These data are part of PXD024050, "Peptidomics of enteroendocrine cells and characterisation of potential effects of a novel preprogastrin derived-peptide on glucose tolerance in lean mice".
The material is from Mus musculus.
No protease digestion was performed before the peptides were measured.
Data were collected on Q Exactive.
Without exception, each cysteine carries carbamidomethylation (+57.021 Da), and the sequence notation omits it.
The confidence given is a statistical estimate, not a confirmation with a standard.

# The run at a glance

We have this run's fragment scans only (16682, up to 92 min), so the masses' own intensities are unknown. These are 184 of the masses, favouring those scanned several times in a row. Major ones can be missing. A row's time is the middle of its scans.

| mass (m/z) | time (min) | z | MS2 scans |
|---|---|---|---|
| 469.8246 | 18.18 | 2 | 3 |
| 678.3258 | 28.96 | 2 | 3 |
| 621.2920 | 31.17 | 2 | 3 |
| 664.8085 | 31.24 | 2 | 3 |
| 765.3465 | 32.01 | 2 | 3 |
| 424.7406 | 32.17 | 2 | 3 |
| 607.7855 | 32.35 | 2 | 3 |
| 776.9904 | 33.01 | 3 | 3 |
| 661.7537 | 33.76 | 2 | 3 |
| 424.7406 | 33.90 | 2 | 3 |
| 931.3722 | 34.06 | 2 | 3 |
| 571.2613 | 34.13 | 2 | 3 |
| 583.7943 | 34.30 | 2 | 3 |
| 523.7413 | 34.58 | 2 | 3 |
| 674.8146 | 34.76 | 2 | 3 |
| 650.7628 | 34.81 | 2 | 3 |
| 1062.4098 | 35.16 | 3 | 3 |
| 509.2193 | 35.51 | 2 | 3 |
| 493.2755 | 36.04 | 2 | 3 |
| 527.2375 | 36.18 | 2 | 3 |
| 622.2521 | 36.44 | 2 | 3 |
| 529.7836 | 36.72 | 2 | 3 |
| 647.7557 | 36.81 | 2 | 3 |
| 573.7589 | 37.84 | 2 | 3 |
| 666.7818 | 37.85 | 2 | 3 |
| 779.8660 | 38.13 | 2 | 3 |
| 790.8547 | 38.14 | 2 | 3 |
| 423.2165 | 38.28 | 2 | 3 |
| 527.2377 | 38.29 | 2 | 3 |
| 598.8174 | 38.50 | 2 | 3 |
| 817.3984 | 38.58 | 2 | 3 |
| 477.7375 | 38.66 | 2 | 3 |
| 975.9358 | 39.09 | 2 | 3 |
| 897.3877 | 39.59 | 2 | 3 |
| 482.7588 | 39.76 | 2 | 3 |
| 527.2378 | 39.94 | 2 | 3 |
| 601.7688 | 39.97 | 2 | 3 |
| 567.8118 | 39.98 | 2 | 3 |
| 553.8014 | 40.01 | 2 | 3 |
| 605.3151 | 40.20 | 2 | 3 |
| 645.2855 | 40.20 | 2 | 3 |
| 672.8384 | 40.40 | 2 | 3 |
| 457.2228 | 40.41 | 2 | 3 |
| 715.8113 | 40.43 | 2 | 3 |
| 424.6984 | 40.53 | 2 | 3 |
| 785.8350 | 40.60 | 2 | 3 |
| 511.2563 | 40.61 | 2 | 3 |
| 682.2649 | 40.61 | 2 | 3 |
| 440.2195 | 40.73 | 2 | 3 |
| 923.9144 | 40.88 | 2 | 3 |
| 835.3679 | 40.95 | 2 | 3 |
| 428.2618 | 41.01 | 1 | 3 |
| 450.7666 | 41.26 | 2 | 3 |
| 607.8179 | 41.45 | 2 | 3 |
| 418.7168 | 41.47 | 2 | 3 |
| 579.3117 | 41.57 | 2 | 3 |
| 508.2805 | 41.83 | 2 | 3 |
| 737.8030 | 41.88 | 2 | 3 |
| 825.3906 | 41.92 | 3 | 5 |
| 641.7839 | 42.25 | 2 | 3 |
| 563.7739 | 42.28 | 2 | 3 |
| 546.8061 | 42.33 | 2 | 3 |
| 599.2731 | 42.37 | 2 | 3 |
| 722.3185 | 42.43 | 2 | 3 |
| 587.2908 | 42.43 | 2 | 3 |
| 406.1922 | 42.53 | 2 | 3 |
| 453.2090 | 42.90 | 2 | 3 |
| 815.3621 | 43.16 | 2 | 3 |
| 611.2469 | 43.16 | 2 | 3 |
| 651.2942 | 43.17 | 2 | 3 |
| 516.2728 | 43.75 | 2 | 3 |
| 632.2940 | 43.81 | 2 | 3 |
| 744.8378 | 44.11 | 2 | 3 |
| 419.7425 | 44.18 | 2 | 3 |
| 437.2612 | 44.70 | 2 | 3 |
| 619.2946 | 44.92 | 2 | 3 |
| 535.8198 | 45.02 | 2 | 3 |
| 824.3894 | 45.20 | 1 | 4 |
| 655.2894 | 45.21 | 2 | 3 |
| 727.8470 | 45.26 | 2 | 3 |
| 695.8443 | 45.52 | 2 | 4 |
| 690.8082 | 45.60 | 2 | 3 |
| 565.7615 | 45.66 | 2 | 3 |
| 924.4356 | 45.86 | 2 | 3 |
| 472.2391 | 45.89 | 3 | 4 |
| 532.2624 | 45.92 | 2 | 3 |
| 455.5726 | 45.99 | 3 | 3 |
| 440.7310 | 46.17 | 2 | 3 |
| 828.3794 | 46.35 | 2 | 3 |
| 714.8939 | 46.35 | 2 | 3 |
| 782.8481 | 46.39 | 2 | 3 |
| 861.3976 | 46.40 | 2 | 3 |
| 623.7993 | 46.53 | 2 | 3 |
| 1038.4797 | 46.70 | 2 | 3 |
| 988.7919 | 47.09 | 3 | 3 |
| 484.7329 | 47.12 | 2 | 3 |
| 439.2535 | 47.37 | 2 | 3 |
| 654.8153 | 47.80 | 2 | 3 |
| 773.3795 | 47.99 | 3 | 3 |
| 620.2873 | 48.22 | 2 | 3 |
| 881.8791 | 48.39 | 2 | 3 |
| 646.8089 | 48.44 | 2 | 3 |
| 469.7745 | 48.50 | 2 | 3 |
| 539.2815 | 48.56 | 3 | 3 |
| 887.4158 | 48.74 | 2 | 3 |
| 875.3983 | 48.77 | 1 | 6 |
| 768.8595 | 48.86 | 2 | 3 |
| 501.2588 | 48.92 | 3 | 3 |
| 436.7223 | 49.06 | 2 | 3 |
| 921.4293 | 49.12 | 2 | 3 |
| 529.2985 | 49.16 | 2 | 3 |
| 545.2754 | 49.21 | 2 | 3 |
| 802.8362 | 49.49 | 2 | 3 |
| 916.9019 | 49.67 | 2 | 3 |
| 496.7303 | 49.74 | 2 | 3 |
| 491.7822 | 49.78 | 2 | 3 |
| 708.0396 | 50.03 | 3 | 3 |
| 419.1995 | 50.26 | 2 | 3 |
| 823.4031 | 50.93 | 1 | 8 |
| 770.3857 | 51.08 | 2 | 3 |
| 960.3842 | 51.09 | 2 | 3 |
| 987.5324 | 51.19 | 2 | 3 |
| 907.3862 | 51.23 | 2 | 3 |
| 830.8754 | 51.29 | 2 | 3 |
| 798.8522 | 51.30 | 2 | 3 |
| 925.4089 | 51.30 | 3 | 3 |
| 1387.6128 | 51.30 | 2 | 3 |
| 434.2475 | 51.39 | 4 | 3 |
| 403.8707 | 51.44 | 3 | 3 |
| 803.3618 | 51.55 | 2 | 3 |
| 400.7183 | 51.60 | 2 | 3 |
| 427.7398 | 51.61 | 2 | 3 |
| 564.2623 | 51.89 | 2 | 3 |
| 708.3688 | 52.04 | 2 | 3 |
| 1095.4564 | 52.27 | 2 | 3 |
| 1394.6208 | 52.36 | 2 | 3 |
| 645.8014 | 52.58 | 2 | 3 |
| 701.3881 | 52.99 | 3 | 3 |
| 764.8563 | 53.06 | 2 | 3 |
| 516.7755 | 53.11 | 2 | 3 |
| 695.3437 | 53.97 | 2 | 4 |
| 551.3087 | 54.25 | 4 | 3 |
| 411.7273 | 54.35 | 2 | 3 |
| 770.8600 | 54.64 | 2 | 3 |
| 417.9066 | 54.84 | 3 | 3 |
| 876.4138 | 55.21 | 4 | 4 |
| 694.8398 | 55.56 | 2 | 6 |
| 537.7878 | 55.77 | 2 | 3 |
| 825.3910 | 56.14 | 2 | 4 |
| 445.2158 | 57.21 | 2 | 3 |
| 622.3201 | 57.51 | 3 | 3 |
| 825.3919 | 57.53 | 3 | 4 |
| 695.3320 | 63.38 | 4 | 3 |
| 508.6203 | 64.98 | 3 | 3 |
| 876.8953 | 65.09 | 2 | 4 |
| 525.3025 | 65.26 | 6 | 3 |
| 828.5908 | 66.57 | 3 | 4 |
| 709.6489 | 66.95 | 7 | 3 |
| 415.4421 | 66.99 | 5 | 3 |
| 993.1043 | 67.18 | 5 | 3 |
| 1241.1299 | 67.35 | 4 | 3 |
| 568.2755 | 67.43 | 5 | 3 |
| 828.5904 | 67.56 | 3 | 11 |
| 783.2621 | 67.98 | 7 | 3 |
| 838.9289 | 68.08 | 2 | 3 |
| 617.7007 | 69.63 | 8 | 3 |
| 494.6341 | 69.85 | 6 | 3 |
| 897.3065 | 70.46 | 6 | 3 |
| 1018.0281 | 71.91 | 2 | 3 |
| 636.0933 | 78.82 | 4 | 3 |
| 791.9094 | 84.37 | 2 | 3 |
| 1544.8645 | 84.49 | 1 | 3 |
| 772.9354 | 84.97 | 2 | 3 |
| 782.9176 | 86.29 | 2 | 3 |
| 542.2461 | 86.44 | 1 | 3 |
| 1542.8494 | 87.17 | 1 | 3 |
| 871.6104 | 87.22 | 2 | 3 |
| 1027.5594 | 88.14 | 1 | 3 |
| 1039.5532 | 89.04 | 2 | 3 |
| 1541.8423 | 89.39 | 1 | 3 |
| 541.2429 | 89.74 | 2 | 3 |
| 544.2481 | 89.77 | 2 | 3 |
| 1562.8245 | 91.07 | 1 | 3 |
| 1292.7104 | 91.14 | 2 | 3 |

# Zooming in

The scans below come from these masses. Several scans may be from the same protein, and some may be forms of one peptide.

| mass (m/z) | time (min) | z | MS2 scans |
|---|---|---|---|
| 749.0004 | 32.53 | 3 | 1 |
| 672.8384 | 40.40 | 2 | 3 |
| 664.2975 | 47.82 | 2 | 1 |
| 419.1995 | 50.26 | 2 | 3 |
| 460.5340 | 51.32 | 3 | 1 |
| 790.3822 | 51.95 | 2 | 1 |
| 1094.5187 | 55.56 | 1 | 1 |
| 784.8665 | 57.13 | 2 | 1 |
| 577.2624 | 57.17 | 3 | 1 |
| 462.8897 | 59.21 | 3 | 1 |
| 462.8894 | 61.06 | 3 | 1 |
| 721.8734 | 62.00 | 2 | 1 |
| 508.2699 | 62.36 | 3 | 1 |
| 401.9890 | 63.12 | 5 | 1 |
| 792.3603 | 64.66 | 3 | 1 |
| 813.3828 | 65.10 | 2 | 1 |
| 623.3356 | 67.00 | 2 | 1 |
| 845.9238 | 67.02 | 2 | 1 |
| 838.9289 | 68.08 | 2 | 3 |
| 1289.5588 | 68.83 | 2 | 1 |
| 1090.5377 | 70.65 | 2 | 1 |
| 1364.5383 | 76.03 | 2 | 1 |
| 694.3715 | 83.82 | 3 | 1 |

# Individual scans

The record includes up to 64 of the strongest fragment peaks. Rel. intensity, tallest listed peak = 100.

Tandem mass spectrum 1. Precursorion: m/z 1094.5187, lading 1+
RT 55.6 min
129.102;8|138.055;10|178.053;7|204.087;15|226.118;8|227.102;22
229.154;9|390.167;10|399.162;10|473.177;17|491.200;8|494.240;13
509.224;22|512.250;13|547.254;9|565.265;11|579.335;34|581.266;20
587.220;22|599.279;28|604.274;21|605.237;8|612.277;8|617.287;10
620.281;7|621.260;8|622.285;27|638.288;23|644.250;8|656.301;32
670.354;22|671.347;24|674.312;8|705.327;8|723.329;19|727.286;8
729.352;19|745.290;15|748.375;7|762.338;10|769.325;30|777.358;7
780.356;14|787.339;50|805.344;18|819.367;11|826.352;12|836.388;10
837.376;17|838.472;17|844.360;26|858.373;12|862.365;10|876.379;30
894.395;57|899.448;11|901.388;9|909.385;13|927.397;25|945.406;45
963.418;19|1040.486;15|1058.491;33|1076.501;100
Fragment annotation:
m/z 565.265: y6+
m/z 622.285: y7+
m/z 723.329: y8+
m/z 780.356: y9+
m/z 837.376: y10+
m/z 894.395: y11+
m/z 617.287: b8+
m/z 674.312: b9+
m/z 805.344: b10+
m/z 862.365: b11+
m/z 963.418: b12+
m/z 547.254: y6-H2O+
m/z 604.274: y7-H2O+
m/z 705.327: y8-H2O+
m/z 762.338: y9-H2O+
m/z 819.367: y10-H2O+
m/z 876.379: y11-H2O+
m/z 512.250: b7-H2O+
m/z 599.279: b8-H2O+
m/z 656.301: b9-H2O+
m/z 787.339: b10-H2O+
m/z 844.360: b11-H2O+
m/z 945.406: b12-H2O+
m/z 777.358: a10+
m/z 1076.501: precursor-H2O+
Top candidate: SLGGGTGSGMGTL, near certain, 99%
From: Tubulin beta-4B chain (Tubb4b, P68372) (or a close relative)

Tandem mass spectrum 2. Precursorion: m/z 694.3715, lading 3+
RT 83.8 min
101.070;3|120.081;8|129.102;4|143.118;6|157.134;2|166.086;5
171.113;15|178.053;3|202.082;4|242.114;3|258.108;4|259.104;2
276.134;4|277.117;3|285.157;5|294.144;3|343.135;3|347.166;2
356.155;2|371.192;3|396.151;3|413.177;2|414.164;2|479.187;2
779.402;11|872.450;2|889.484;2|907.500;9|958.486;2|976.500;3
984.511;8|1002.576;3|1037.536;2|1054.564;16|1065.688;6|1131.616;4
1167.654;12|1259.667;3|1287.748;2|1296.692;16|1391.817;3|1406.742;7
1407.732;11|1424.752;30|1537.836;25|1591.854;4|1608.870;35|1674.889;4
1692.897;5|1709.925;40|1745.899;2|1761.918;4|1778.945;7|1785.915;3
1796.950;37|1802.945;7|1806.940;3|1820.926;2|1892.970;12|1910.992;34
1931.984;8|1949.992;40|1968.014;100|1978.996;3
Fragment annotation:
m/z 166.086: y1+
m/z 294.144: y2+
m/z 779.402: y6+
m/z 907.500: y7+
m/z 1054.564: y8+
m/z 1167.654: y9+
m/z 1296.692: y10+
m/z 1424.752: y11+
m/z 1537.836: y12+
m/z 1608.870: y13+
m/z 1709.925: y14+
m/z 1796.950: y15+
m/z 1910.992: y16+
m/z 1968.014: y17+
m/z 984.511: y17++
m/z 171.113: b2+
m/z 285.157: b3+
m/z 276.134: y2-H2O+
m/z 277.117: y2-NH3+
m/z 889.484: y7-H2O+
m/z 1037.536: y8-NH3+
m/z 1406.742: y11-H2O+
m/z 1407.732: y11-NH3+
m/z 1591.854: y13-NH3+
m/z 1692.897: y14-NH3+
m/z 1778.945: y15-H2O+
m/z 1892.970: y16-H2O+
m/z 1949.992: y17-H2O+
m/z 143.118: a2+
m/z 202.082: int. NS
m/z 258.108: int. QE
m/z 259.104: int. GNS
m/z 371.192: int. IQE
m/z 101.070: imm(Q)
m/z 120.081: imm(F)
Top candidate: IGNSTAIQELFKRISEQF, near certain, 99%
From: Tubulin beta-4B chain (Tubb4b, P68372) (or a close relative)

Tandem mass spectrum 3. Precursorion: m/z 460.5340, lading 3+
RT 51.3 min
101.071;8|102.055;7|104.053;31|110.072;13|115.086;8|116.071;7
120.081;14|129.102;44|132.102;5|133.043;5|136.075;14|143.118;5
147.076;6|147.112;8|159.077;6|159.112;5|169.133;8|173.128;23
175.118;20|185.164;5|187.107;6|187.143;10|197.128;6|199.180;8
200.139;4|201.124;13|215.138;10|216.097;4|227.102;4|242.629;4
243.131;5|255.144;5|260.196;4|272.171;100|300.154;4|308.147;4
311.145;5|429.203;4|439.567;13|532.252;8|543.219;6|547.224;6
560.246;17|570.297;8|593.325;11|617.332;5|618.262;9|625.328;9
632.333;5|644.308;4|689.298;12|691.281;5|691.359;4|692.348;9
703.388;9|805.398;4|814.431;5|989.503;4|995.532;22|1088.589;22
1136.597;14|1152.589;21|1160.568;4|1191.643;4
Fragment annotation:
m/z 175.118: y1+
m/z 272.171: y2+
m/z 547.224: y4+
m/z 618.262: y5+
m/z 689.298: y6+
m/z 429.203: b4+
m/z 560.246: b5+
m/z 691.281: b6+
m/z 255.144: y2-NH3+
m/z 543.219: b5-NH3+
m/z 159.077: a2+
m/z 532.252: a5+
m/z 104.053: imm(M)
m/z 133.043: imm(C(cam))
Top candidate: DAKNMMAACDPR, near certain, 99%
From: Tubulin beta-4B chain (Tubb4b, P68372) (or a close relative)

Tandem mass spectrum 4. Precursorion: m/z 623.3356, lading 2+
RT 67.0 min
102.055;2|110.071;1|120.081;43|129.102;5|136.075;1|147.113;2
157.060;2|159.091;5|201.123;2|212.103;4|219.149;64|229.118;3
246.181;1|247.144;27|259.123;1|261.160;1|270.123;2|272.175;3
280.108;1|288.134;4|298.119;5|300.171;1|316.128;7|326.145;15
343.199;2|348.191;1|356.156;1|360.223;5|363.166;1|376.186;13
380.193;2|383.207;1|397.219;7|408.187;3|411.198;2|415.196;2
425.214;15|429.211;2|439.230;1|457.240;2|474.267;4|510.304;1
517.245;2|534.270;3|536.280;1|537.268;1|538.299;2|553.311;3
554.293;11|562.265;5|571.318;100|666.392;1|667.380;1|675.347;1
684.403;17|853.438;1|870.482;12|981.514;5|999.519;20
Fragment annotation:
m/z 147.113: y1+
m/z 246.181: y2+
m/z 360.223: y3+
m/z 474.267: y4+
m/z 571.318: y5+
m/z 684.403: y6+
m/z 870.482: y7+
m/z 999.519: y8+
m/z 247.144: b2+
m/z 376.186: b3+
m/z 562.265: b4+
m/z 675.347: b5+
m/z 129.102: y1-H2O+
m/z 343.199: y3-NH3+
m/z 457.240: y4-NH3+
m/z 554.293: y5-NH3+
m/z 667.380: y6-NH3+
m/z 981.514: y8-H2O+
m/z 219.149: a2+
m/z 348.191: a3+
m/z 534.270: a4+
m/z 201.123: int. VE-CO
m/z 212.103: int. PN
m/z 229.118: int. VE
m/z 272.175: int. WI-CO
m/z 288.134: int. EW-CO
m/z 298.119: int. EW-H2O
m/z 300.171: int. WI
m/z 316.128: int. EW
m/z 326.145: int. PNN
m/z 415.196: int. VEW
m/z 425.214: int. PNNV
m/z 429.211: int. EWI
m/z 439.230: int. IPNN
m/z 102.055: imm(E)
m/z 120.081: imm(F)
m/z 159.091: imm(W)
Top candidate: FVEWIPNNVK, near certain, 99%
From: Tubulin beta-4B chain (Tubb4b, P68372) (or a close relative)

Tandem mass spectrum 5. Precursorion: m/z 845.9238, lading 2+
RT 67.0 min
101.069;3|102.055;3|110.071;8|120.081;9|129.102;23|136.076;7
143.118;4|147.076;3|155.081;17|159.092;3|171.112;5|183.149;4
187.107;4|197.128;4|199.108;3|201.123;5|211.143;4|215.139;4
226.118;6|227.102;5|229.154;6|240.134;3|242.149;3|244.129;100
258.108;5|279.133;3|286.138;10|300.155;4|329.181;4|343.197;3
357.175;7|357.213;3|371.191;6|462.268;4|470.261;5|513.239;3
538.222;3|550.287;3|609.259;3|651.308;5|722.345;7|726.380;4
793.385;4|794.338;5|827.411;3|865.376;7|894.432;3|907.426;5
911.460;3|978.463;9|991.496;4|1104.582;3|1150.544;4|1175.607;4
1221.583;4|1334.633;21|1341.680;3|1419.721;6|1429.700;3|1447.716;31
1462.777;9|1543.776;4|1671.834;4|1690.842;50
Fragment annotation:
m/z 147.076: y2+
m/z 244.129: y3+
m/z 357.213: y4+
m/z 894.432: y9+
m/z 1150.544: y12+
m/z 1221.583: y13+
m/z 171.112: b2+
m/z 286.138: b3+
m/z 357.175: b4+
m/z 470.261: b5+
m/z 726.380: b8+
m/z 991.496: b11+
m/z 1104.582: b12+
m/z 1334.633: b14+
m/z 1447.716: b15+
m/z 226.118: y3-H2O+
m/z 1429.700: b15-H2O+
m/z 143.118: a2+
m/z 329.181: a4+
m/z 1419.721: a15+
m/z 1690.842: precursor+
m/z 155.081: int. PG
m/z 183.149: int. LP-CO
m/z 211.143: int. LP
m/z 258.108: int. ADA
m/z 300.155: int. DAL
m/z 371.191: int. ADAL
m/z 110.071: imm(H)
Top candidate: VADALANAAGHLDDLPGA, near certain, 99%
From: a variant or close relative of Hemoglobin subunit alpha (Hba, P01942)

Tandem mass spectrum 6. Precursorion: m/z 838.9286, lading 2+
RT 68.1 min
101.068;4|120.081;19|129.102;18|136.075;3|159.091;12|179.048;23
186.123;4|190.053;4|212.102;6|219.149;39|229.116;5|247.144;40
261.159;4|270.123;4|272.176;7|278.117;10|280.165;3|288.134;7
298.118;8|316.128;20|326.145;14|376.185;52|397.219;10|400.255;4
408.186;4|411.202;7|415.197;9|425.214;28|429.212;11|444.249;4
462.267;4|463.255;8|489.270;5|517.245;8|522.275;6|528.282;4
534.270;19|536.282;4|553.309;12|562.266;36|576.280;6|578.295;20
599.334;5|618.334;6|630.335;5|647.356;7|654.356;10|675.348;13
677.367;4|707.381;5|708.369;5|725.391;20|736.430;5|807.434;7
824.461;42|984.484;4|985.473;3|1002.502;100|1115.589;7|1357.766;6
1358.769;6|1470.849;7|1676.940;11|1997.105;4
Relative to scan 4, the neutral mass is about 431.19 Da heavier. Shared peaks include scan 4's b2+, b3+, b4+ and b5+. Shifted by that mass: scan 4's y1+ to 578.295 (y5+ here), y2+ to 677.367 (y6+ here), y5+ to 1002.502 (y9+ here), y6+ to 1115.589 (y10+ here).
Fragment annotation:
m/z 179.048: y1+
m/z 278.117: y2+
m/z 578.295: y5+
m/z 677.367: y6+
m/z 1002.502: y9+
m/z 1115.589: y10+
m/z 247.144: b2+
m/z 376.185: b3+
m/z 562.266: b4+
m/z 675.348: b5+
m/z 984.484: y9-H2O+
m/z 985.473: y9-NH3+
m/z 219.149: a2+
m/z 534.270: a4+
m/z 647.356: a5+
m/z 212.102: int. PN
m/z 229.116: int. VE
m/z 288.134: int. EW-CO
m/z 298.118: int. EW-H2O
m/z 316.128: int. EW
m/z 326.145: int. PNN
m/z 400.255: int. VKTA
m/z 411.202: int. EWI-H2O
m/z 415.197: int. VEW
m/z 425.214: int. PNNV
m/z 429.212: int. EWI
m/z 528.282: int. VEWI
m/z 553.309: int. PNNVK
m/z 654.356: int. PNNVKT
m/z 120.081: imm(F)
m/z 159.091: imm(W)
Top candidate: FVEWIPNNVKTAVC, near certain, 99%
From: Tubulin beta-4B chain (Tubb4b, P68372) (or a close relative)

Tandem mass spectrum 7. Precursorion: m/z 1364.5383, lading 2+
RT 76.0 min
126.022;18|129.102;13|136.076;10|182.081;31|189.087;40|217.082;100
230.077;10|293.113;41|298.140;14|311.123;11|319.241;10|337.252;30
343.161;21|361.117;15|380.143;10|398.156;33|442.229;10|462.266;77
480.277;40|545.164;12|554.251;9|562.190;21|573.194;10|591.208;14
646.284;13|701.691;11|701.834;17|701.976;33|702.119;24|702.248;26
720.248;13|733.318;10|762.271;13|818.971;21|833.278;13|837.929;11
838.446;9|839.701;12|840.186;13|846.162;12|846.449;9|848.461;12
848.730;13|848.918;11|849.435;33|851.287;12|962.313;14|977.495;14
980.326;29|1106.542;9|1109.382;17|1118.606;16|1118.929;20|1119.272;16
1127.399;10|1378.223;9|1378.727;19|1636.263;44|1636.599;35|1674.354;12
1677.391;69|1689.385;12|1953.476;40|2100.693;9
Fragment annotation:
m/z 182.081: y1+
m/z 311.123: y2+
m/z 398.156: y3+
m/z 591.208: b6+
m/z 720.248: b7+
m/z 851.287: b8+
m/z 980.326: b9+
m/z 1127.399: b10+
m/z 293.113: y2-H2O+
m/z 380.143: y3-H2O+
m/z 573.194: b6-H2O+
m/z 833.278: b8-H2O+
m/z 962.313: b9-H2O+
m/z 1109.382: b10-H2O+
m/z 343.161: int. NDL
m/z 361.117: int. MND
m/z 442.229: int. NDLV
m/z 136.076: imm(Y)
Top candidate: TGEGMDEMEFTEAESNMNDLVSEY, very likely, 90%
From: Tubulin beta-4B chain (Tubb4b, P68372) (or a close relative)

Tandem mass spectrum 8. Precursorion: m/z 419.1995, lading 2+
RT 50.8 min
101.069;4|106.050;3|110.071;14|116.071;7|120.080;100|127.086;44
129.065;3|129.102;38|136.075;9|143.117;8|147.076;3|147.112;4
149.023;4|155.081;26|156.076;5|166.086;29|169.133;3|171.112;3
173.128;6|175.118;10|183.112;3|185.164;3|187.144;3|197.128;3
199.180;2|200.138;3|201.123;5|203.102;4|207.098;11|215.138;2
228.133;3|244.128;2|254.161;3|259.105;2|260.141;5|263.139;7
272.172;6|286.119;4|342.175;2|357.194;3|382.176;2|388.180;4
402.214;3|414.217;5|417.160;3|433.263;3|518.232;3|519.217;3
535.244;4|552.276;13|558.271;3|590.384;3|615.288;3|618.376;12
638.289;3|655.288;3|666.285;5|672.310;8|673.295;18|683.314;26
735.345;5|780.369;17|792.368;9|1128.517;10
Fragment annotation: none made
Top candidate: no confident match

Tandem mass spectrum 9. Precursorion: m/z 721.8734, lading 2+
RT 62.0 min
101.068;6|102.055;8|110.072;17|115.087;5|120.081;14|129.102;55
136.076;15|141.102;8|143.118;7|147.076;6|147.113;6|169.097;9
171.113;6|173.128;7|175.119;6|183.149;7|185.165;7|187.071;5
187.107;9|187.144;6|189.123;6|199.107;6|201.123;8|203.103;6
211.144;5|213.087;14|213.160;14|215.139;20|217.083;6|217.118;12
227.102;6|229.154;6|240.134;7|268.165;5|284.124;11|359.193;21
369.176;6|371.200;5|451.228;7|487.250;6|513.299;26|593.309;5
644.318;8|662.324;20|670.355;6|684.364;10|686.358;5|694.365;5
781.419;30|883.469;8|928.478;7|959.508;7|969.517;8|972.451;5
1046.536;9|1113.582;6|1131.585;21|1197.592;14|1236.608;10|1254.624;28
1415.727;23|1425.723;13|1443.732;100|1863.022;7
Fragment annotation:
m/z 189.123: y2+
m/z 684.364: y9+
m/z 781.419: y10+
m/z 928.478: y11+
m/z 662.324: b7+
m/z 969.517: b10+
m/z 1197.592: b14+
m/z 1254.624: b15+
m/z 171.113: y2-H2O+
m/z 644.318: b7-H2O+
m/z 1236.608: b15-H2O+
m/z 268.165: int. PLG
m/z 371.200: int. GGQK
m/z 120.081: imm(F)
Top candidate: GSGGQKFPPLGGGGGIG, very likely, 90%
From: Splicing factor, proline- and glutamine-rich (Sfpq, Q8VIJ6)

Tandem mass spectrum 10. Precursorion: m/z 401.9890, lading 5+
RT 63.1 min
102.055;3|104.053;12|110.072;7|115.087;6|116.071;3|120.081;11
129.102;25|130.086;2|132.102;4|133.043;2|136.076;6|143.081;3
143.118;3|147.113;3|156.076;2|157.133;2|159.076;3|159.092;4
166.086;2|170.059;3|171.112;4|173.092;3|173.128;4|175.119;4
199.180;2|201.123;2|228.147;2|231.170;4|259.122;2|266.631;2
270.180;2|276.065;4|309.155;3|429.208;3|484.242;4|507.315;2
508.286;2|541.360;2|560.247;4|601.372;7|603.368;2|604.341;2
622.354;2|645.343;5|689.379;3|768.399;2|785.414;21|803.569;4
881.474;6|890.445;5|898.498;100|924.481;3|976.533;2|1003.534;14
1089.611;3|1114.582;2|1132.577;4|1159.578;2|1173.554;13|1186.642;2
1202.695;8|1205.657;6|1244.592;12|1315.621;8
Relative to scan 3, the neutral mass is about 626.33 Da heavier. Shared peaks include scan 3's b4+ and b5+. Moved by the same mass: scan 3's y2+ to 898.498 (y7+ here), y4+ to 1173.554 (y9+ here), y5+ to 1244.592 (y10+ here), y6+ to 1315.621 (y11+ here).
Fragment annotation:
m/z 132.102: y1+
m/z 508.286: y4+
m/z 645.343: y5+
m/z 898.498: y7+
m/z 1173.554: y9+
m/z 1244.592: y10+
m/z 1315.621: y11+
m/z 429.208: b4+
m/z 560.247: b5+
m/z 881.474: y7-NH3+
m/z 159.076: a2+
m/z 115.087: int. AA-CO
m/z 143.081: int. AA
m/z 276.065: int. CD
m/z 604.341: int. PRHGR
m/z 104.053: imm(M)
m/z 110.072: imm(H)
m/z 133.043: imm(C(cam))
m/z 136.076: imm(Y)
Top candidate: DAKNMMAACDPRHGRYL, near certain, 99%
From: Tubulin beta-4B chain (Tubb4b, P68372) (or a close relative)

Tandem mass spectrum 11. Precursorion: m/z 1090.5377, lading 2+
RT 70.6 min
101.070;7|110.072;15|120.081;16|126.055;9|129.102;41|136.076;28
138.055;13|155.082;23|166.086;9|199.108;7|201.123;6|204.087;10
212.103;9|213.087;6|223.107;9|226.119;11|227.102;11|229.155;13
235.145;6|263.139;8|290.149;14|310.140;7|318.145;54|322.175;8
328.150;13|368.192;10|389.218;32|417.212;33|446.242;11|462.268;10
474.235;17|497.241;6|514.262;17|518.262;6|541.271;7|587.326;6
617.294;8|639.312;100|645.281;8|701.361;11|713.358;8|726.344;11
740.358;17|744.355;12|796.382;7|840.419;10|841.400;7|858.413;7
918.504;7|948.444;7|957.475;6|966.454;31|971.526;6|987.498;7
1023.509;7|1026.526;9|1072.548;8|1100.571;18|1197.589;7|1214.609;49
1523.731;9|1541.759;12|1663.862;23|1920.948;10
Fragment annotation:
m/z 166.086: y1+
m/z 223.107: y2+
m/z 322.175: y3+
m/z 639.312: y6+
m/z 740.358: y7+
m/z 966.454: y9+
m/z 514.262: b4+
m/z 840.419: b7+
m/z 1100.571: b9+
m/z 1214.609: b10+
m/z 1541.759: b13+
m/z 948.444: y9-H2O+
m/z 368.192: b3-H2O+
m/z 1197.589: b10-NH3+
m/z 310.140: int. PET-H2O
m/z 318.145: int. PGY
m/z 328.150: int. PET
m/z 389.218: int. QFI
m/z 417.212: int. PGYV
m/z 474.235: int. PTQF
m/z 701.361: int. PTQFIN
m/z 101.070: imm(Q)
m/z 120.081: imm(F)
m/z 136.076: imm(Y)
Top candidate: (ac)-SKQQPTQFINPETPGYVGF, near certain, 99%
From: Septin-2 (Septin2, P42208)

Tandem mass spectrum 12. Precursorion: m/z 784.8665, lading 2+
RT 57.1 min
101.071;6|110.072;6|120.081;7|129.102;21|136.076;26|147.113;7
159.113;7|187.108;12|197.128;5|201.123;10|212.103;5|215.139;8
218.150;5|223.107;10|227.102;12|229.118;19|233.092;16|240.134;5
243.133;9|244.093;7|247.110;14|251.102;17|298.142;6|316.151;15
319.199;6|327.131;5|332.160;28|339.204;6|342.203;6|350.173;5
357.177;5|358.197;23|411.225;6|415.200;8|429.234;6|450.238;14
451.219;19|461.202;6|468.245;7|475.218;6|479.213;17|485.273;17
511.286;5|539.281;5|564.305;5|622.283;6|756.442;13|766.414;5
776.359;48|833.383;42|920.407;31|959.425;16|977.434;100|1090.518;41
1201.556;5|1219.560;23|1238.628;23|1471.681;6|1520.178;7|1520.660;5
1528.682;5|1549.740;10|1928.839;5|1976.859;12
Fragment annotation:
m/z 147.113: y1+
m/z 218.150: y2+
m/z 319.199: y3+
m/z 450.238: y4+
m/z 622.283: y6+
m/z 776.359: y8+
m/z 833.383: y9+
m/z 920.407: y10+
m/z 977.434: y11+
m/z 1090.518: y12+
m/z 1219.560: y13+
m/z 251.102: b2+
m/z 350.173: b3+
m/z 479.213: b4+
m/z 129.102: y1-H2O+
m/z 201.123: y2-NH3+
m/z 959.425: y11-H2O+
m/z 1201.556: y13-H2O+
m/z 233.092: b2-H2O+
m/z 332.160: b3-H2O+
m/z 461.202: b4-H2O+
m/z 223.107: a2+
m/z 451.219: a4+
m/z 159.113: int. SV-CO
m/z 187.108: int. SV
m/z 212.103: int. GPG
m/z 215.139: int. EL-CO
m/z 229.118: int. VE
m/z 243.133: int. EL
m/z 298.142: int. SVE-H2O
m/z 316.151: int. SVE
m/z 327.131: int. PGGD
m/z 342.203: int. VEL
m/z 429.234: int. SVEL
m/z 136.076: imm(Y)
Top candidate: YSVELGSGPGGDMTAK, near certain, 99%
From: Potassium-transporting ATPase alpha chain 1 (Atp4a, Q64436)

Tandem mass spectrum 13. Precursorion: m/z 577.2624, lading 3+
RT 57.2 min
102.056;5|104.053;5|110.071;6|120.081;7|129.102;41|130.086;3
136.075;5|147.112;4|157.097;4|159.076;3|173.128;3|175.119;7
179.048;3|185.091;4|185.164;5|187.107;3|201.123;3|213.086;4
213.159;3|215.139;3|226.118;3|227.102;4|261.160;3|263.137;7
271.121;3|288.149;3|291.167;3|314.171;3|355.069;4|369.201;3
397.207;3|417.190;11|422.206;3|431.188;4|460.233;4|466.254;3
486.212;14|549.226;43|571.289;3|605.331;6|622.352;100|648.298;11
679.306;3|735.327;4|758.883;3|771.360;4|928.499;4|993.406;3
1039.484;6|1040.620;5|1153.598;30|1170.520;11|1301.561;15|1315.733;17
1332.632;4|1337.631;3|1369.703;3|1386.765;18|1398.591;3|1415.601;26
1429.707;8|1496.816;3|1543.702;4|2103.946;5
Compared with scan 10, this peptide measures about 276.14 Da lighter. Shifted by that mass: scan 10's y5+ to 369.201 (y3+ here), y7+ to 622.352 (y5+ here), y11+ to 1039.484 (y9+ here).
Fragment annotation:
m/z 175.119: y1+
m/z 369.201: y3+
m/z 622.352: y5+
m/z 1039.484: y9+
m/z 1170.520: y10+
m/z 1301.561: y11+
m/z 1415.601: y12+
m/z 1543.702: y13+
m/z 417.190: b8++
m/z 993.406: b9+
m/z 605.331: y5-NH3+
m/z 1398.591: y12-NH3+
m/z 159.076: a2+
m/z 104.053: imm(M)
m/z 110.071: imm(H)
Top candidate: DAKNMMAACDPRHGR, near certain, 99%
From: Tubulin beta-4B chain (Tubb4b, P68372) (or a close relative)

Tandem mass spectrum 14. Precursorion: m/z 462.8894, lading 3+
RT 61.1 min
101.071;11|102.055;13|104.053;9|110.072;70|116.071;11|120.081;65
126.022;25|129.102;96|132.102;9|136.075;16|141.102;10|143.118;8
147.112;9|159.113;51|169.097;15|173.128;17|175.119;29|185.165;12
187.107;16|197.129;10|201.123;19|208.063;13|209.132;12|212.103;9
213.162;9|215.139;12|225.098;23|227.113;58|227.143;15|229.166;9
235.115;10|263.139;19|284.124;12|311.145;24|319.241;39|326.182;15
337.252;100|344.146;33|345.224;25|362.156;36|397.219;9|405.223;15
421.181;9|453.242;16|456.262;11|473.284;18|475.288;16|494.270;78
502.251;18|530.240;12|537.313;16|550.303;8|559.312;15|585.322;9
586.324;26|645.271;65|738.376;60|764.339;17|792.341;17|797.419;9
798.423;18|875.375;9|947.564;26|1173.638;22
Fragment annotation:
m/z 227.113: y2+
m/z 326.182: y3+
m/z 397.219: y4+
m/z 494.270: y5+
m/z 225.098: b2+
m/z 362.156: b3+
m/z 530.240: b5+
m/z 645.271: b6+
m/z 792.341: b7+
m/z 344.146: b3-H2O+
m/z 875.375: b8-H2O+
m/z 502.251: a5+
m/z 284.124: int. PAD
m/z 405.223: int. PAVH
m/z 421.181: int. HPAD
m/z 110.072: imm(H)
m/z 120.081: imm(F)
Top candidate: SHHPADFTPAVHA, near certain, 99%
From: Hemoglobin subunit alpha (Hba, P01942) (or a close relative)

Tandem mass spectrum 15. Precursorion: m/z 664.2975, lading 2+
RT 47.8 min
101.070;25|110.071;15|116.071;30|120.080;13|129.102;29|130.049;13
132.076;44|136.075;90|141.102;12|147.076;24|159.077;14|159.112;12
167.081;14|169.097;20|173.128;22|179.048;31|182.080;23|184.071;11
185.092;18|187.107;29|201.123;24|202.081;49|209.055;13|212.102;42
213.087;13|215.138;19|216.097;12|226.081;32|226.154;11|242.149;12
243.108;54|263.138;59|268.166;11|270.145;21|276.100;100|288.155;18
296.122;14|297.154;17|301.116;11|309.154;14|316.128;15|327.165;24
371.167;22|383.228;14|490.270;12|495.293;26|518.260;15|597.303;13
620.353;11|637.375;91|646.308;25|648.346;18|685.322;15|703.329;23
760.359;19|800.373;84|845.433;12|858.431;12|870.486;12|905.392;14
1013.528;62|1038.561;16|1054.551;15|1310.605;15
Fragment annotation:
m/z 182.080: y1+
m/z 296.122: y2+
m/z 243.108: b2+
m/z 597.303: b6+
m/z 760.359: b7+
m/z 226.081: b2-NH3+
m/z 101.070: imm(Q)
m/z 136.075: imm(Y)
Top candidate: NQPSLGYGQSNY, very likely, 90%
From: RNA-binding protein EWS (Ewsr1, Q61545)

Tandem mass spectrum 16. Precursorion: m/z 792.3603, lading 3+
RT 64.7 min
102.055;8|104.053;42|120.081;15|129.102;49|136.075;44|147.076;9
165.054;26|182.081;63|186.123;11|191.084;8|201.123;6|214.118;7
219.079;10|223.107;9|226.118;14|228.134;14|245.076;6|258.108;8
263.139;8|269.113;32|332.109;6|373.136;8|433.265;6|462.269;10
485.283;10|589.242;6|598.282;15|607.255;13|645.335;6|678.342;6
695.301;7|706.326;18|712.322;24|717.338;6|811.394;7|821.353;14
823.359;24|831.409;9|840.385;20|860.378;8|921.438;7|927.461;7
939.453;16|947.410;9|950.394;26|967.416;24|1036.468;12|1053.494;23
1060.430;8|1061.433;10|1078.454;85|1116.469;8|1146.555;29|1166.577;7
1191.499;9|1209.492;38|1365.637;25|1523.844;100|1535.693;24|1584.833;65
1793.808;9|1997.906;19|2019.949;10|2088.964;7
Fragment annotation:
m/z 182.081: y1+
m/z 269.113: y2+
m/z 598.282: y5+
m/z 712.322: y6+
m/z 840.385: y7+
m/z 939.453: y8+
m/z 1053.494: y9+
m/z 1166.577: y10+
m/z 219.079: b2+
m/z 607.255: b5+
m/z 706.326: b6+
m/z 821.353: b7+
m/z 950.394: b8+
m/z 1078.454: b9+
m/z 1209.492: b10+
m/z 1535.693: b13+
m/z 695.301: y6-NH3+
m/z 823.359: y7-NH3+
m/z 921.438: y8-H2O+
m/z 1036.468: y9-NH3+
m/z 332.109: b3-H2O+
m/z 589.242: b5-H2O+
m/z 1061.433: b9-NH3+
m/z 2088.964: b18-H2O+
m/z 191.084: a2+
m/z 186.123: int. NV-CO
m/z 214.118: int. NV
m/z 228.134: int. LN
m/z 245.076: int. DE
m/z 258.108: int. EQ
m/z 373.136: int. DEQ
m/z 102.055: imm(E)
m/z 104.053: imm(M)
m/z 136.075: imm(Y)
Top candidate: MSMKEVDEQMLNVQNKNSSY, near certain, 99%
From: Tubulin beta-4B chain (Tubb4b, P68372) (or a close relative)

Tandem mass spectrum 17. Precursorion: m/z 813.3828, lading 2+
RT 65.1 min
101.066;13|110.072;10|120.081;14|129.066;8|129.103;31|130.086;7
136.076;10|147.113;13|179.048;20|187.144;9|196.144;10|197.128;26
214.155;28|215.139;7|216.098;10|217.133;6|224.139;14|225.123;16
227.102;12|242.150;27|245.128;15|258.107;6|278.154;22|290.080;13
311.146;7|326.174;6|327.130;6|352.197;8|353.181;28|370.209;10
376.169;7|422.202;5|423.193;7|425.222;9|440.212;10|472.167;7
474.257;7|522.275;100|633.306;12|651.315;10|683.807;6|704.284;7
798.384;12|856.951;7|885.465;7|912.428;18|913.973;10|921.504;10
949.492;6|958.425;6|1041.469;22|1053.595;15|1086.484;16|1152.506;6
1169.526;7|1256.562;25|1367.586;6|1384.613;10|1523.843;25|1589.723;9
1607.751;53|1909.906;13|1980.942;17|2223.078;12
Fragment annotation:
m/z 147.113: y1+
m/z 278.154: y2+
m/z 425.222: y3+
m/z 522.275: y4+
m/z 651.315: y5+
m/z 798.384: y6+
m/z 912.428: y7+
m/z 1041.469: y8+
m/z 1169.526: y9+
m/z 1256.562: y10+
m/z 1384.613: y11+
m/z 242.150: b2+
m/z 370.209: b3+
m/z 129.103: y1-H2O+
m/z 130.086: y1-NH3+
m/z 633.306: y5-H2O+
m/z 1152.506: y9-NH3+
m/z 1367.586: y11-NH3+
m/z 683.807: y11-H2O++
m/z 224.139: b2-H2O+
m/z 225.123: b2-NH3+
m/z 352.197: b3-H2O+
m/z 353.181: b3-NH3+
m/z 440.212: b4-NH3+
m/z 958.425: b8-NH3+
m/z 1086.484: b9-H2O+
m/z 214.155: a2+
m/z 216.098: int. QS
m/z 217.133: int. PF-CO
m/z 227.102: int. EP
m/z 245.128: int. PF
m/z 258.107: int. QE
m/z 376.169: int. PFM
m/z 120.081: imm(F)
Top candidate: QLQSQENFEPFMK, near certain, 99%
From: Fatty acid-binding protein, liver (Fabp1, P12710)

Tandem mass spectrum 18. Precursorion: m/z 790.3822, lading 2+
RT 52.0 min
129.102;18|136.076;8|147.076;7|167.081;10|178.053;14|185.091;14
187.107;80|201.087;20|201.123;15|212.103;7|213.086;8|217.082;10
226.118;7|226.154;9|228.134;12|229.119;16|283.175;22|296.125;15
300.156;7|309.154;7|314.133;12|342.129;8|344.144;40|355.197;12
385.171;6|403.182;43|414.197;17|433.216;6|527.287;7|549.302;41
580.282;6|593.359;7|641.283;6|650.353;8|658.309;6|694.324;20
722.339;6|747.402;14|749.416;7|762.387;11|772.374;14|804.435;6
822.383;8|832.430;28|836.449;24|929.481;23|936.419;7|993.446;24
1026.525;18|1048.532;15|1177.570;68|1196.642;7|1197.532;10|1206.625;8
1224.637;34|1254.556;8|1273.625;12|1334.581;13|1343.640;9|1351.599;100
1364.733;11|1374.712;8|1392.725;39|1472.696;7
Fragment annotation:
m/z 403.182: y4+
m/z 226.154: b2+
m/z 749.416: b7+
m/z 836.449: b8+
m/z 1048.532: b10+
m/z 1177.570: b11+
m/z 201.087: y2-H2O+
m/z 385.171: y4-H2O+
m/z 580.282: b11-H2O++
m/z 1343.640: b13-H2O+
m/z 1472.696: b14-H2O+
Top candidate: KPTPPDLSPDEPSEA, very likely, 90%
From: Alpha-adducin (Add1, Q9QYC0)

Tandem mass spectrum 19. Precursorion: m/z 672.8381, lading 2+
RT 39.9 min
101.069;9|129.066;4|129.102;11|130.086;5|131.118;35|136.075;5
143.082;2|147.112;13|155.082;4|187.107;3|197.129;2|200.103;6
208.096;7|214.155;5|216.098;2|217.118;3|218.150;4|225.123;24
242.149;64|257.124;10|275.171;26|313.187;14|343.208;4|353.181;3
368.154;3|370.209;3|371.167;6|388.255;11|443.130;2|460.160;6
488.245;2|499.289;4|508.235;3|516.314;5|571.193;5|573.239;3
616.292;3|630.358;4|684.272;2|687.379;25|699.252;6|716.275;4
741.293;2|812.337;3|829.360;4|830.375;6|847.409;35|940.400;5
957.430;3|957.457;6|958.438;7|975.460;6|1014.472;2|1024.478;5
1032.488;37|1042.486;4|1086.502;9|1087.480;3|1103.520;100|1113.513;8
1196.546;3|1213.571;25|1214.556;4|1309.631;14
Fragment annotation:
m/z 147.112: y1+
m/z 218.150: y2+
m/z 275.171: y3+
m/z 388.255: y4+
m/z 516.314: y5+
m/z 630.358: y6+
m/z 687.379: y7+
m/z 847.409: y8+
m/z 975.460: y9+
m/z 1032.488: y10+
m/z 1103.520: y11+
m/z 616.292: y12++
m/z 242.149: b2+
m/z 313.187: b3+
m/z 370.209: b4+
m/z 829.360: b8+
m/z 957.430: b9+
m/z 129.102: y1-H2O+
m/z 130.086: y1-NH3+
m/z 499.289: y5-NH3+
m/z 830.375: y8-NH3+
m/z 958.438: y9-NH3+
m/z 508.235: y10-NH3++
m/z 1086.502: y11-NH3+
m/z 1214.556: y12-NH3+
m/z 225.123: b2-NH3+
m/z 353.181: b4-NH3+
m/z 812.337: b8-NH3+
m/z 940.400: b9-NH3+
m/z 214.155: a2+
m/z 129.066: int. AG
m/z 200.103: int. QA
m/z 257.124: int. QAG
m/z 460.160: int. QCGN
m/z 101.069: imm(Q)
Top candidate: IQAGQCGNQIGAK, toss-up, 50% / LQAGQCGNQIGAK, toss-up, 50%
Leucine and isoleucine cannot be told apart here.
From: Tubulin beta-4B chain (Tubb4b, P68372) (or a close relative)

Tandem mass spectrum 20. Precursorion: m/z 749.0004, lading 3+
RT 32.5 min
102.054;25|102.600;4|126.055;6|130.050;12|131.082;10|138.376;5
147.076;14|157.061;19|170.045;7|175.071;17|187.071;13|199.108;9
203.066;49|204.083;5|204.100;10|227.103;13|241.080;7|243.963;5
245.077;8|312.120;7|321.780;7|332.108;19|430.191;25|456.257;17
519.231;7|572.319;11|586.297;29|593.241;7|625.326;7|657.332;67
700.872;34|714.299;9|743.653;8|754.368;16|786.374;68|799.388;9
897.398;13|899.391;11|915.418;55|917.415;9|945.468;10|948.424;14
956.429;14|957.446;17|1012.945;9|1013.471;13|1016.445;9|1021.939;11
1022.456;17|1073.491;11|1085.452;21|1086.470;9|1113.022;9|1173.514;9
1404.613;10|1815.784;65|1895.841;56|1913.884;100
Fragment annotation:
m/z 147.076: y1+
m/z 204.100: y2+
m/z 430.191: y4+
m/z 586.297: y5+
m/z 657.332: y6+
m/z 786.374: y7+
m/z 915.418: y8+
m/z 1073.491: y10+
m/z 1913.884: y17+
m/z 957.446: y17++
m/z 203.066: b2+
m/z 332.108: b3+
m/z 714.299: b6+
m/z 956.429: b8+
m/z 1815.784: b16+
m/z 130.050: y1-NH3+
m/z 187.071: y2-NH3+
m/z 897.398: y8-H2O+
m/z 899.391: b16-H2O++
m/z 1895.841: b17-NH3+
m/z 948.424: b17-NH3++
m/z 1012.945: b18-NH3++
m/z 175.071: a2+
m/z 199.108: int. EP-CO
m/z 227.103: int. EP
m/z 245.077: int. DE
m/z 625.326: int. PERIE
m/z 754.368: int. PERIEE
m/z 102.054: imm(E)
Top candidate: SDEPERIEESGTEEARPEGQ, near certain, 99%
From: SWI/SNF complex subunit SMARCC2 (Smarcc2, Q6PDG5)

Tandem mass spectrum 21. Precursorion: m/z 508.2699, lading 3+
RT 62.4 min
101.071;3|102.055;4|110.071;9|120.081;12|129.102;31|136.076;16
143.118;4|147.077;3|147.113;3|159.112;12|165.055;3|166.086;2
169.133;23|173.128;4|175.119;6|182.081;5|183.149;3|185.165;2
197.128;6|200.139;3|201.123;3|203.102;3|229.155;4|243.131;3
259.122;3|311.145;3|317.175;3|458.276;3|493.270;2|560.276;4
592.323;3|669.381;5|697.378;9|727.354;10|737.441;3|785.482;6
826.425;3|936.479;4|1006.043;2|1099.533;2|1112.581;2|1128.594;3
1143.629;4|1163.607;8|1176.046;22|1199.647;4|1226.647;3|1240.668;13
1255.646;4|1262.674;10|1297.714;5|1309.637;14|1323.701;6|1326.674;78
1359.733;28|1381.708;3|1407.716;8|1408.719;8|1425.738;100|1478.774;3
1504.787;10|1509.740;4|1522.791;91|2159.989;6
Fragment annotation:
m/z 182.081: y1+
m/z 727.354: y5+
m/z 826.425: y6+
m/z 1099.533: y8+
m/z 1255.646: y9+
m/z 1326.674: y10+
m/z 1425.738: y11+
m/z 197.128: b2+
m/z 697.378: b6+
m/z 1112.581: b9+
m/z 1240.668: b10+
m/z 1309.637: y10-NH3+
m/z 1407.716: y11-H2O+
m/z 1408.719: y11-NH3+
m/z 1323.701: b11-H2O+
m/z 169.133: a2+
m/z 669.381: a6+
m/z 1522.791: precursor+
m/z 136.076: imm(Y)
Top candidate: PVARSWVCRKTY, near certain, 99%
From: Small ribosomal subunit protein uS4 (Rps9, Q6ZWN5)

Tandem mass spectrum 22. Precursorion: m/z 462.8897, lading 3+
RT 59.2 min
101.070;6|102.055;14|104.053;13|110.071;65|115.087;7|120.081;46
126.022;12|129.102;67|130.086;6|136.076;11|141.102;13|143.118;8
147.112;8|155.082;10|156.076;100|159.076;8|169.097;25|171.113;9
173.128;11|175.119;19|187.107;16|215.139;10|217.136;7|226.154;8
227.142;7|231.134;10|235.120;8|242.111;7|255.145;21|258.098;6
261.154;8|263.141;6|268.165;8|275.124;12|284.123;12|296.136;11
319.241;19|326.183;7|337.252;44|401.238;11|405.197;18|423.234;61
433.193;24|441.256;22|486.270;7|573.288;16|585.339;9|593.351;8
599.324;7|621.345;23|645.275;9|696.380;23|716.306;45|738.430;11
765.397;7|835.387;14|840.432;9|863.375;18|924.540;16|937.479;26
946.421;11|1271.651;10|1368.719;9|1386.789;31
Fragment annotation:
m/z 156.076: y1+
m/z 255.145: y2+
m/z 326.183: y3+
m/z 423.234: y4+
m/z 159.076: b2+
m/z 296.136: b3+
m/z 433.193: b4+
m/z 716.306: b7+
m/z 863.375: b8+
m/z 946.421: b9-H2O+
m/z 405.197: a4+
m/z 835.387: a8+
m/z 268.165: int. PAV
m/z 284.123: int. PAD
m/z 110.071: imm(H)
m/z 120.081: imm(F)
Top candidate: ASHHPADFTPAVH, near certain, 99%
From: Hemoglobin subunit alpha (Hba, P01942) (or a close relative)

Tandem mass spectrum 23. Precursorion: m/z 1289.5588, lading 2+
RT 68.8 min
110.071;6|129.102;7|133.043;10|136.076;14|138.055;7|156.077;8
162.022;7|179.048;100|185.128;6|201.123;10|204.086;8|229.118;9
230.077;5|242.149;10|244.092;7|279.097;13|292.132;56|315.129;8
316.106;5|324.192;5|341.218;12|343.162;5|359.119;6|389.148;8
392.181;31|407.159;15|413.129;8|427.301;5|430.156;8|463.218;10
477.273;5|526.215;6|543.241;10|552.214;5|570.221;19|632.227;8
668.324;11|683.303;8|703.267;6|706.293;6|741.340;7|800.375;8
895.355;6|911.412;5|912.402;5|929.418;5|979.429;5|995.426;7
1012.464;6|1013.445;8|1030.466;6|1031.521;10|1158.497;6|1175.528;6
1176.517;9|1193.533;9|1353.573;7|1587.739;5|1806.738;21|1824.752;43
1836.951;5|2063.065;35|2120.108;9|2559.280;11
Fragment annotation:
m/z 179.048: y1+
m/z 292.132: y2+
m/z 407.159: y3+
m/z 570.221: y4+
m/z 683.303: y5+
m/z 242.149: b2+
m/z 341.218: b3+
m/z 800.375: b7+
m/z 929.418: b8+
m/z 1030.466: b9+
m/z 1193.533: b10+
m/z 1353.573: b11+
m/z 1824.752: b15+
m/z 389.148: y3-H2O+
m/z 552.214: y4-H2O+
m/z 324.192: b3-NH3+
m/z 668.324: b6-NH3+
m/z 911.412: b8-H2O+
m/z 912.402: b8-NH3+
m/z 1012.464: b9-H2O+
m/z 1013.445: b9-NH3+
m/z 1175.528: b10-H2O+
m/z 1806.738: b15-H2O+
m/z 185.128: int. AL
m/z 201.123: int. VE-CO
m/z 229.118: int. VE
m/z 230.077: int. DN
m/z 244.092: int. EN
m/z 279.097: int. YD
m/z 315.129: int. NEA
m/z 343.162: int. VEN
m/z 359.119: int. DNE
m/z 392.181: int. LYD
m/z 430.156: int. DNEA
m/z 463.218: int. ALYD
m/z 133.043: imm(C(cam))
m/z 136.076: imm(Y)
Top candidate: QLVENTDETYCIDNEALYDIC, near certain, 99%
From: Tubulin beta-4B chain (Tubb4b, P68372) (or a close relative)

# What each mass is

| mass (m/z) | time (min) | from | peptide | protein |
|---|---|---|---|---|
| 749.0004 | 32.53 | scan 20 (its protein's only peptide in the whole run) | SDEPERIEESGTEEARPEGQ | Smarcc2 (rests on one peptide) |
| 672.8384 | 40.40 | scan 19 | IQAGQCGNQIGAK (I or L uncertain) | Tubb4b (or a close relative) |
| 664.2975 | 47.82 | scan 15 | NQPSLGYGQSNY | Ewsr1 |
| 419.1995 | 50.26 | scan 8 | unassigned | - |
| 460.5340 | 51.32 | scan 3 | DAKNMMAACDPR | Tubb4b (or a close relative) |
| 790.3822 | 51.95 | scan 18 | KPTPPDLSPDEPSEA | Add1 |
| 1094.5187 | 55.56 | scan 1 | SLGGGTGSGMGTL | Tubb4b (or a close relative) |
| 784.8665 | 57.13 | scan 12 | YSVELGSGPGGDMTAK | Atp4a |
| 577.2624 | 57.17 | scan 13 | DAKNMMAACDPRHGR | Tubb4b (or a close relative) |
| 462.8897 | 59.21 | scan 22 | ASHHPADFTPAVH | Hba (or a close relative) |
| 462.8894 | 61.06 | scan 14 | SHHPADFTPAVHA | Hba (or a close relative) |
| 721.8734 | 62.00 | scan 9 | GSGGQKFPPLGGGGGIG | Sfpq |
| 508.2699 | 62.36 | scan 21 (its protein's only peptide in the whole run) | PVARSWVCRKTY | Rps9 (rests on one peptide) |
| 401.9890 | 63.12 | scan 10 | DAKNMMAACDPRHGRYL | Tubb4b (or a close relative) |
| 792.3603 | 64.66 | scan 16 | MSMKEVDEQMLNVQNKNSSY | Tubb4b (or a close relative) |
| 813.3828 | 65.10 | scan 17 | QLQSQENFEPFMK | Fabp1 |
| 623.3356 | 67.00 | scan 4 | FVEWIPNNVK | Tubb4b (or a close relative) |
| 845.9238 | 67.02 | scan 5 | VADALANAAGHLDDLPGA | a variant or close relative of Hba |
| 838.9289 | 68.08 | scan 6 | FVEWIPNNVKTAVC | Tubb4b (or a close relative) |
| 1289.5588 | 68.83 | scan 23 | QLVENTDETYCIDNEALYDIC | Tubb4b (or a close relative) |
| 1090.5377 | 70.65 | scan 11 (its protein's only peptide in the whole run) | (ac)-SKQQPTQFINPETPGYVGF | Septin2 (rests on one peptide) |
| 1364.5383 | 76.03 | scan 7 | TGEGMDEMEFTEAESNMNDLVSEY | Tubb4b (or a close relative) |
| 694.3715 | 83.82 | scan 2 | IGNSTAIQELFKRISEQF | Tubb4b (or a close relative) |

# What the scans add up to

- Scans 1, 2, 3, 4, 6, 7, 10, 13, 16, 19 and 23: 11 peptides of Tubulin beta-4B chain (Tubb4b, P68372). These scans cover residues 7-19, 138-150, 191-211, 295-311, 321-354, 368-385 and 399-422 of its 445 residues. Each could also come from a close relative.
- Scans 5, 14 and 22: 3 peptides of Hemoglobin subunit alpha (Hba, P01942) or of its close relatives.